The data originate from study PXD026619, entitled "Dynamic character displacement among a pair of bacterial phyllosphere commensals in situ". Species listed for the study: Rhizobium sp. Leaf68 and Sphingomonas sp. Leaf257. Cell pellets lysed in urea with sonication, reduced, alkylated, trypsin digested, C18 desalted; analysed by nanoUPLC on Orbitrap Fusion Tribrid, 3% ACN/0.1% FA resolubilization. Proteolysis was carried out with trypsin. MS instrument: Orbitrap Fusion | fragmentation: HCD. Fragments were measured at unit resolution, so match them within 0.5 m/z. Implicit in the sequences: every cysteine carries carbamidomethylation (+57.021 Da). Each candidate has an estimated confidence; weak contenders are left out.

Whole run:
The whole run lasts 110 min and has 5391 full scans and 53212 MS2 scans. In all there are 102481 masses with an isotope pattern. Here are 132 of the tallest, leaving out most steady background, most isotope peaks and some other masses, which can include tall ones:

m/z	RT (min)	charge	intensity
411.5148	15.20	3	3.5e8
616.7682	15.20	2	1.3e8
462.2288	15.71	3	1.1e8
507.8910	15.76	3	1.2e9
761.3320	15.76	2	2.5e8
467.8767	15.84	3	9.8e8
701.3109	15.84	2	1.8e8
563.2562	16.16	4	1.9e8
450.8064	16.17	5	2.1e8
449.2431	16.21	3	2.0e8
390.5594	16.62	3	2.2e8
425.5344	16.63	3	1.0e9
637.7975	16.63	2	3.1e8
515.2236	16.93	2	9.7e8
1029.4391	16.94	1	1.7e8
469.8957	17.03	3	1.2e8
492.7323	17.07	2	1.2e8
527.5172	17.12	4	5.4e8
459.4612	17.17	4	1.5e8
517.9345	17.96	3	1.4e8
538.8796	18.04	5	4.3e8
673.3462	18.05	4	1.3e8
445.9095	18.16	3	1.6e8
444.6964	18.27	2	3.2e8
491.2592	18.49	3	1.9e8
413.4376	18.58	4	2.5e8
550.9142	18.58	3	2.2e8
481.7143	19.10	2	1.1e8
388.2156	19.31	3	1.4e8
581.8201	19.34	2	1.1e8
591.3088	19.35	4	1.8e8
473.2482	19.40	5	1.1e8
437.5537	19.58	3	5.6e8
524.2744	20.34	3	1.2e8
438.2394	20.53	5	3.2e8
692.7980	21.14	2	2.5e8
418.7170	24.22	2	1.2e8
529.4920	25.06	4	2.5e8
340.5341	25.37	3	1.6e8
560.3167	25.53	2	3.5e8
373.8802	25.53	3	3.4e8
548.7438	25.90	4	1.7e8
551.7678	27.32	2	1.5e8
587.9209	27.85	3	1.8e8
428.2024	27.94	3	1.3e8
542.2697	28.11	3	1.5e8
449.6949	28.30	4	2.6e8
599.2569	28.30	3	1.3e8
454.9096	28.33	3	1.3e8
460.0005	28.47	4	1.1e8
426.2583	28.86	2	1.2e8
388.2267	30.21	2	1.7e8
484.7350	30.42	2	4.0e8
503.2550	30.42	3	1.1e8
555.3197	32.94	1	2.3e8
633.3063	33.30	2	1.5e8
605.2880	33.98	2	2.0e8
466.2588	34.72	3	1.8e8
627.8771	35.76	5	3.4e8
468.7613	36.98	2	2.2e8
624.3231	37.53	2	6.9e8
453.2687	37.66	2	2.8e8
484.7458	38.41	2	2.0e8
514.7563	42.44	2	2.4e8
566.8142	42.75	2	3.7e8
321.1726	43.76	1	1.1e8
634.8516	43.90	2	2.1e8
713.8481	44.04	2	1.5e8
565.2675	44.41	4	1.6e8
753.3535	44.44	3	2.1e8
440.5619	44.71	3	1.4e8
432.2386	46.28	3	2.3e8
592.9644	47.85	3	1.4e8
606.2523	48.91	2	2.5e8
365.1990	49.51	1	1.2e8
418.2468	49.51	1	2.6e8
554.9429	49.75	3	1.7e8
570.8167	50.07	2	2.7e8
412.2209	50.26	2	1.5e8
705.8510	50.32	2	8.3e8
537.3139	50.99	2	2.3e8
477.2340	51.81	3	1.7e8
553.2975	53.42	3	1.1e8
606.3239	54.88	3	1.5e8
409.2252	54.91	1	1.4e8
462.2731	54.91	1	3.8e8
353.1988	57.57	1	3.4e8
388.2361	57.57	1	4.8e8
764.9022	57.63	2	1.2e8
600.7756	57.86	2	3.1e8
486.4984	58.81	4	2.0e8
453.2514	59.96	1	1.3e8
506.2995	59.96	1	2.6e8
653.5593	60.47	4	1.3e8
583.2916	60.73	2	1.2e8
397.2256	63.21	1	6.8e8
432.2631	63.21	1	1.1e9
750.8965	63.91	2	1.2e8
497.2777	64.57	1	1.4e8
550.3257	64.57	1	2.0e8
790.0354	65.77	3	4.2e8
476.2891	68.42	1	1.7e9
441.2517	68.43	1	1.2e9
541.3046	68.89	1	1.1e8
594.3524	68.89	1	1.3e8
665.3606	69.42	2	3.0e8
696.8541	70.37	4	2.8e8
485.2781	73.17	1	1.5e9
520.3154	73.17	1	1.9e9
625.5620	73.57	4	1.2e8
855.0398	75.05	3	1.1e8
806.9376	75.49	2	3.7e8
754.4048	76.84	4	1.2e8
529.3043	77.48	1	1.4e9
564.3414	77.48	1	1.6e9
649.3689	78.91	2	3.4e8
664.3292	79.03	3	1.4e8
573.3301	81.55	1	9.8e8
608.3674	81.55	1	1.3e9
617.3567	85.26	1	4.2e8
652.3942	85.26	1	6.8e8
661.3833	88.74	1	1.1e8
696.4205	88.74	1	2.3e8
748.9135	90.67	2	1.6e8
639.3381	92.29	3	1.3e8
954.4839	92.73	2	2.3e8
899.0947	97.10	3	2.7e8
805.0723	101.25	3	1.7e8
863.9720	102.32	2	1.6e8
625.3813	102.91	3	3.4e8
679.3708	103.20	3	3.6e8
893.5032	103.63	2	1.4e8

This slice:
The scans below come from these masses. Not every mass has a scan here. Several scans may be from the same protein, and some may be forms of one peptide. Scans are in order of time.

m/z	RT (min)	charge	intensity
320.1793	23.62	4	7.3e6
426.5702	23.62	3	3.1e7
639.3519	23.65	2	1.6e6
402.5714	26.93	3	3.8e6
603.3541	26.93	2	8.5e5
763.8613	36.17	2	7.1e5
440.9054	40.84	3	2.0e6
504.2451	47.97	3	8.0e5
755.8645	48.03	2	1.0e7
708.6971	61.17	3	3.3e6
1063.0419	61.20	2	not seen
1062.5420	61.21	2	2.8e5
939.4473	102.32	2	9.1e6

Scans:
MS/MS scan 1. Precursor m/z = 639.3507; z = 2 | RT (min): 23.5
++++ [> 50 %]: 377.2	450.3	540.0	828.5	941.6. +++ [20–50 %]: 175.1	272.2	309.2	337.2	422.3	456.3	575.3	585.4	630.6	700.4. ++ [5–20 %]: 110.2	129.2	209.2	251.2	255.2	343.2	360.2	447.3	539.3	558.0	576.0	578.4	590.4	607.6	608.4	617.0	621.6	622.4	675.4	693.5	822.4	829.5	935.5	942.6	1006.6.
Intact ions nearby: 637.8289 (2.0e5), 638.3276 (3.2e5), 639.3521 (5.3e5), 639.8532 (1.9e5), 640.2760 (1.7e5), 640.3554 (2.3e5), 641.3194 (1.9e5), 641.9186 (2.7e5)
Top candidate: GAAHLKDELAPR
Conf.: confident
Protein: Argininosuccinate synthase (argG, A0A7Y7UQN2, Sphingomonas sanguinis)
Fragment ions:
110.2	imm(H)
129.2	b2
175.1	y1
255.2	y2-NH3
272.2	y2
309.2	a4
337.2	b4
343.2	y3
422.3	a5
450.3	b5
456.3	y4
540.0	y9++
575.3	y10++
578.4	b6
585.4	y5
630.6	precursor-H2O++
675.4	b7-H2O
693.5	b7
700.4	y6
822.4	b8
828.5	y7
829.5	y7 isotope
935.5	b9
941.6	y8
942.6	y8 isotope
1006.6	b10

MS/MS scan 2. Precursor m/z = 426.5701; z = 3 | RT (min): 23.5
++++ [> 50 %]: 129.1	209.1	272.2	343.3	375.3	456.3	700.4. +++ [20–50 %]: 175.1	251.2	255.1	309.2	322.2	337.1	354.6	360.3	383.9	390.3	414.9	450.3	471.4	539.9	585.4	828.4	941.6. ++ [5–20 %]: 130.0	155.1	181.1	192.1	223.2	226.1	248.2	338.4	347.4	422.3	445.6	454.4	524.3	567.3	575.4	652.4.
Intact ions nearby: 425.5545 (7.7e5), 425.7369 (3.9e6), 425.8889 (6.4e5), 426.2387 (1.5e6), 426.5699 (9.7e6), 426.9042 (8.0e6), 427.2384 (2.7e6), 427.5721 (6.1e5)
Same neutral mass as scan 1, at another charge and at about the same time. Recurring here: that scan's y3, y4, y5, y6, y7, y8, y9++ and y10++.
Top candidate: GAAHLKDELAPR
Conf.: confident
Protein: Argininosuccinate synthase (argG, A0A7Y7UQN2, Sphingomonas sanguinis)
Fragment ions:
129.1	b2
175.1	y1
255.1	y2-NH3
272.2	y2
337.1	b4
338.4	b7-H2O++
343.3	y3
347.4	b7++
360.3	y9+++
383.9	y10+++
414.9	y7++
422.3	a5
450.3	b5
456.3	y4
471.4	y8++
539.9	y9++
567.3	y5-H2O
575.4	y10++
585.4	y5
700.4	y6
828.4	y7
941.6	y8

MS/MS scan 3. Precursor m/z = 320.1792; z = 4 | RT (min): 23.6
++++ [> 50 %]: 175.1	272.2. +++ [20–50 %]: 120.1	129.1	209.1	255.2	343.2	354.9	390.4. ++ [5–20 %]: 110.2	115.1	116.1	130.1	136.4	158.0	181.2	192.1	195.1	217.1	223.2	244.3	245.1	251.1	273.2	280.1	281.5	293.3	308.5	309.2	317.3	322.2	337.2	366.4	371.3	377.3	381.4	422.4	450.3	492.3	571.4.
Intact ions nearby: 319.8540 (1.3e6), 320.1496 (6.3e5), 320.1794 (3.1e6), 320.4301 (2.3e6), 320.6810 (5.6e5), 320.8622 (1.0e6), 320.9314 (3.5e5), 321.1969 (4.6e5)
The same neutral mass as scan 2, in a different charge state and at about the same time. The peaks in common include scan 2's b2, b4, b5, y1, y2 and y3.
Top candidate: GAAHLKDELAPR
Conf.: confident
Protein: Argininosuccinate synthase (argG, A0A7Y7UQN2, Sphingomonas sanguinis)
Fragment ions:
110.2	imm(H)
129.1	b2
158.0	y1-NH3
175.1	y1
255.2	y2-NH3
272.2	y2
337.2	b4
343.2	y3
450.3	b5

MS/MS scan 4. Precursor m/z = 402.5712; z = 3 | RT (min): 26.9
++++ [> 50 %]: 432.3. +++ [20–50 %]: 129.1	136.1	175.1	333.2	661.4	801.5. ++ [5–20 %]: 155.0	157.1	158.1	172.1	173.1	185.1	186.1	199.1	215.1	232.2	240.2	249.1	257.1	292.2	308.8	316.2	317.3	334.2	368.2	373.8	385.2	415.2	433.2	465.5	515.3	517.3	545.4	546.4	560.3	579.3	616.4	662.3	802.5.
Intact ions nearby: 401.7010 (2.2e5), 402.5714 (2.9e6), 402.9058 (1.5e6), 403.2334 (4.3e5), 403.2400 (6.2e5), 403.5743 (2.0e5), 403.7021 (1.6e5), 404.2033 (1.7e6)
Top candidate: LYKGQAIVTGR
Conf.: confident
Protein: Argininosuccinate synthase (argG, A0A7Y7UQN2, Sphingomonas sanguinis)
Fragment ions:
136.1	imm(Y)
157.1	y1-H2O
158.1	y1-NH3
175.1	y1
215.1	y2-NH3
232.2	y2
249.1	a2
308.8	y6++
316.2	y3-NH3
333.2	y3
415.2	y4-NH3
432.3	y4
433.2	y4 isotope
465.5	y9++
545.4	y5
546.4	y5 isotope
616.4	y6
661.4	b6
662.3	b6 isotope
801.5	y8
802.5	y8 isotope

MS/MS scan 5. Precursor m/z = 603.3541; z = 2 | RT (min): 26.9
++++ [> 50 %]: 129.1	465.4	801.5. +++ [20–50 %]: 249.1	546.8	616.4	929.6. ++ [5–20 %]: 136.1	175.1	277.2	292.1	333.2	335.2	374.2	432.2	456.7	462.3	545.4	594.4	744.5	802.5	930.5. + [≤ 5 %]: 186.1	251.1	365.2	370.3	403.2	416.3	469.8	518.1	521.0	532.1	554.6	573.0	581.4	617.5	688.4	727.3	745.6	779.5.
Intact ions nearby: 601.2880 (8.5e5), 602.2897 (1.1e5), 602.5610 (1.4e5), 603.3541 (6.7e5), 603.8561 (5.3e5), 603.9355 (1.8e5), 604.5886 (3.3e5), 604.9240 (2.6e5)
The same neutral mass as scan 4, at another charge and at about the same time. Recurring here: that scan's y1, y3, y4, y5, y6, y8 and y9++.
Top candidate: LYKGQAIVTGR
Conf.: confident
Protein: Argininosuccinate synthase (argG, A0A7Y7UQN2, Sphingomonas sanguinis)
Fragment ions:
136.1	imm(Y)
175.1	y1
249.1	a2
277.2	b2
333.2	y3
432.2	y4
462.3	b4
465.4	y9++
545.4	y5
546.8	y10++
594.4	precursor-H2O++
616.4	y6
617.5	y6 isotope
744.5	y7
745.6	y7 isotope
801.5	y8
802.5	y8 isotope
929.6	y9
930.5	y9 isotope

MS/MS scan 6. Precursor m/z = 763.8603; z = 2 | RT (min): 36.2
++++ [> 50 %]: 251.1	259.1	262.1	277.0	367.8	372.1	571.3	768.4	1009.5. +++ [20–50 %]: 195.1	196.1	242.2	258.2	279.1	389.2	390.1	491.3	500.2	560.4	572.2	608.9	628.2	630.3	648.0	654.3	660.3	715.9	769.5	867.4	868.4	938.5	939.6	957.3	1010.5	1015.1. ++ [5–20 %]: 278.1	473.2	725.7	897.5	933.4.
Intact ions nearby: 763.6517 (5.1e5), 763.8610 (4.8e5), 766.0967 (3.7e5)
Top candidate: EM[+15.9949]LQAAVNYSQEK
Conf.: confident
Protein: Argininosuccinate synthase (argG, A0A7Y7UQN2, Sphingomonas sanguinis)
Fragment ions:
258.2	y2-H2O
259.1	b2-H2O
277.0	b2
372.1	b3-H2O
390.1	b3
473.2	y4-H2O
491.3	y4
500.2	b4-H2O
560.4	y10-H2O++
571.3	b5-H2O
654.3	y5
660.3	b6
768.4	y6
769.5	y6 isotope
867.4	y7
938.5	y8
1009.5	y9
1010.5	y9 isotope

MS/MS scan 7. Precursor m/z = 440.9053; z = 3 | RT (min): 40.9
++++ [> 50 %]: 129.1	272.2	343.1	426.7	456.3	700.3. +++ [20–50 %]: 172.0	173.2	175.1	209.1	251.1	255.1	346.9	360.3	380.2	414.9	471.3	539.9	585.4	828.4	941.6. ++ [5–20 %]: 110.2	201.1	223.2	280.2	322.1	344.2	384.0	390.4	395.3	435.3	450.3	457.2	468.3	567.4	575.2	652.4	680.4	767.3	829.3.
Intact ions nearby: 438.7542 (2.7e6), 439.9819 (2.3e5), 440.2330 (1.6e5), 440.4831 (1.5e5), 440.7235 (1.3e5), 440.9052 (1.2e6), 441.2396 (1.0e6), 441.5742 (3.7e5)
Against scan 2, the neutral mass is about 43.01 Da heavier. Shared peaks include that scan's y6, y7, y7++, y8, y8++, y9++, y10++ and y10+++. Moved by the same mass: that scan's b2 to 172.0, b4 to 380.2.
Top candidate: [+43.0058]-GAAHLKDELAPR
Conf.: probable
Protein: Argininosuccinate synthase (argG, A0A7Y7UQN2, Sphingomonas sanguinis)
Fragment ions:
172.0	b2
175.1	y1
255.1	y2-NH3
272.2	y2
343.1	y3
380.2	b4
384.0	y10+++
414.9	y7++
435.3	precursor-H2O+++
456.3	y4
457.2	y4 isotope
471.3	y8++
539.9	y9++
575.2	y10++
585.4	y5
700.3	y6
828.4	y7
829.3	y7 isotope
941.6	y8

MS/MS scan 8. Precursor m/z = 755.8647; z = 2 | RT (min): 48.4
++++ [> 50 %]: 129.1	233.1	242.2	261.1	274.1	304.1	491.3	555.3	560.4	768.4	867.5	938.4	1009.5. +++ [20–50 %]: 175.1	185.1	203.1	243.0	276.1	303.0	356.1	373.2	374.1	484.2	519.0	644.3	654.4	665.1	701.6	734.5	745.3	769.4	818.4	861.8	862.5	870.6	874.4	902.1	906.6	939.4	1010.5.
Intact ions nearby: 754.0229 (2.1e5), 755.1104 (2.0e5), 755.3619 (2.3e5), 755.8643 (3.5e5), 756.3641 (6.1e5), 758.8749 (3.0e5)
Against scan 6, this peptide measures about 15.99 Da lighter. Shared peaks include scan 6's y4, y5, y6, y7, y8 and y9. Moved by the same mass: that scan's b2 to 261.1, b3 to 374.1, b6 to 644.3.
Top candidate: EMLQAAVNYSQEK
Conf.: confident
Protein: Argininosuccinate synthase (argG, A0A7Y7UQN2, Sphingomonas sanguinis)
Fragment ions:
129.1	y1-H2O
233.1	a2
261.1	b2
276.1	y2
356.1	b3-H2O
374.1	b3
484.2	b4-H2O
491.3	y4
555.3	b5-H2O
644.3	b6
654.4	y5
768.4	y6
769.4	y6 isotope
867.5	y7
938.4	y8
939.4	y8 isotope
1009.5	y9
1010.5	y9 isotope

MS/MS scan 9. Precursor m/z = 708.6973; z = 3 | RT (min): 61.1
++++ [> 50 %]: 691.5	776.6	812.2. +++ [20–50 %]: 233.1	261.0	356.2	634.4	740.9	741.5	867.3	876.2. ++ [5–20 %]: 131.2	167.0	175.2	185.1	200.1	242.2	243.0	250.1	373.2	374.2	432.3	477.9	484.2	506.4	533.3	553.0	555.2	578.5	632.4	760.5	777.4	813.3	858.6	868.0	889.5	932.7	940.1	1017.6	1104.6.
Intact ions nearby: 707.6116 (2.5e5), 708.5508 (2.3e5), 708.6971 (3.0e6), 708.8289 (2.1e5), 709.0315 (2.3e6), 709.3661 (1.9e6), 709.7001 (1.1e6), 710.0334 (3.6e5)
Against scan 8, this peptide measures about 613.36 Da heavier. The peaks in common include that scan's b2. Moved by the same mass: scan 8's y2 to 889.5 (y8 here), y4 to 1104.6 (y10 here).
Top candidate: EMLQAAVNYSQEKVTGTVR
Conf.: confident
Protein: Argininosuccinate synthase (argG, A0A7Y7UQN2, Sphingomonas sanguinis)
Fragment ions:
131.2	b2++
175.2	y1
233.1	a2
261.0	b2
356.2	b3-H2O
432.3	y4
484.2	b4-H2O
533.3	y5
553.0	y10++
555.2	b5-H2O
632.4	y6
634.4	y11++
691.5	y12++
740.9	y13++
760.5	y7
776.6	y14++
812.2	y15++
876.2	y16++
889.5	y8
932.7	y17++
1017.6	y9
1104.6	y10

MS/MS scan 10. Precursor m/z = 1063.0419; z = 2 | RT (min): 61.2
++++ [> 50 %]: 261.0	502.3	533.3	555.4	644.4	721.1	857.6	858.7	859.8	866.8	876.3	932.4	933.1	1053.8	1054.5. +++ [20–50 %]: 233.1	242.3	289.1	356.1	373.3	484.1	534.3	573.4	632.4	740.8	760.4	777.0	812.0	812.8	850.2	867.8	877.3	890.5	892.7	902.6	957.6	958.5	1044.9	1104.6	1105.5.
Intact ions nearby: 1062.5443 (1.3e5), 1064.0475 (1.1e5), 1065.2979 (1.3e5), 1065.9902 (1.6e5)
Top candidate: EMLQAAVNYSQEKVTGTVR as its M+1 isotope
Conf.: confident
Protein: Argininosuccinate synthase (argG, A0A7Y7UQN2, Sphingomonas sanguinis)
Fragment ions:
233.1	a2
261.0	b2
356.1	b3-H2O
502.3	b4
533.3	y5
534.3	y5 isotope
555.4	b5-H2O
573.4	b5
632.4	y6
644.4	b6
760.4	y7
812.0	y15++
857.6	b8
876.3	y16++
1053.8	precursor-H2O++
1104.6	y10

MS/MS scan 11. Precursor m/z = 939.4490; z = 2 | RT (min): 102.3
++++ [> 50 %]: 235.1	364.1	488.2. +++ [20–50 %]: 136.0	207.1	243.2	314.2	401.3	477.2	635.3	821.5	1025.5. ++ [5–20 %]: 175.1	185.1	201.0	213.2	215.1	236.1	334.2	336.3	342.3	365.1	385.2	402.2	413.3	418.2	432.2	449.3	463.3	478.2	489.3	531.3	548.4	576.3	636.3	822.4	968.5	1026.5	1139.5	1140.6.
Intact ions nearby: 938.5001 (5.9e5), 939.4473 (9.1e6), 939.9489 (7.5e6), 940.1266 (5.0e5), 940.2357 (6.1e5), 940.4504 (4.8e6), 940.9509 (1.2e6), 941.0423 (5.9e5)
Top candidate: YAELVYNGFWFSPER
Conf.: confident
Protein: Argininosuccinate synthase (argG, A0A7Y7UQN2, Sphingomonas sanguinis)
Fragment ions:
175.1	y1
207.1	a2
235.1	b2
336.3	a3
364.1	b3
365.1	b3 isotope
401.3	y3
402.2	y3 isotope
449.3	a4
477.2	b4
478.2	b4 isotope
488.2	y4
489.3	y4 isotope
548.4	a5
576.3	b5
635.3	y5
636.3	y5 isotope
821.5	y6
968.5	y7
1025.5	y8
1026.5	y8 isotope
1139.5	y9

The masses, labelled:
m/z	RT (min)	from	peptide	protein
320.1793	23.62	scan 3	GAAHLKDELAPR	argG
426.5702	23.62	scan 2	GAAHLKDELAPR	argG
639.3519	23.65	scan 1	GAAHLKDELAPR	argG
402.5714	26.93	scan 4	LYKGQAIVTGR	argG
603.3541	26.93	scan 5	LYKGQAIVTGR	argG
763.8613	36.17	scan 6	EM[+15.9949]LQAAVNYSQEK	argG
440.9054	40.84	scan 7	[+43.0058]-GAAHLKDELAPR	argG
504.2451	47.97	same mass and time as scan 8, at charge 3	EMLQAAVNYSQEK	argG
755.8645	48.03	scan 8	EMLQAAVNYSQEK	argG
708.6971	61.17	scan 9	EMLQAAVNYSQEKVTGTVR	argG
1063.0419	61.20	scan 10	EMLQAAVNYSQEKVTGTVR as its M+1 isotope	argG
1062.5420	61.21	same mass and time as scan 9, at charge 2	EMLQAAVNYSQEKVTGTVR	argG
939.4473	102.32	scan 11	YAELVYNGFWFSPER	argG

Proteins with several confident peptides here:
- Scans 1, 2, 3, 4, 5, 6, 7, 8, 9, 10 and 11: 5 peptides of Argininosuccinate synthase (argG, A0A7Y7UQN2, Sphingomonas sanguinis). These scans cover residues 302-347 and 350-360 of its 406 residues.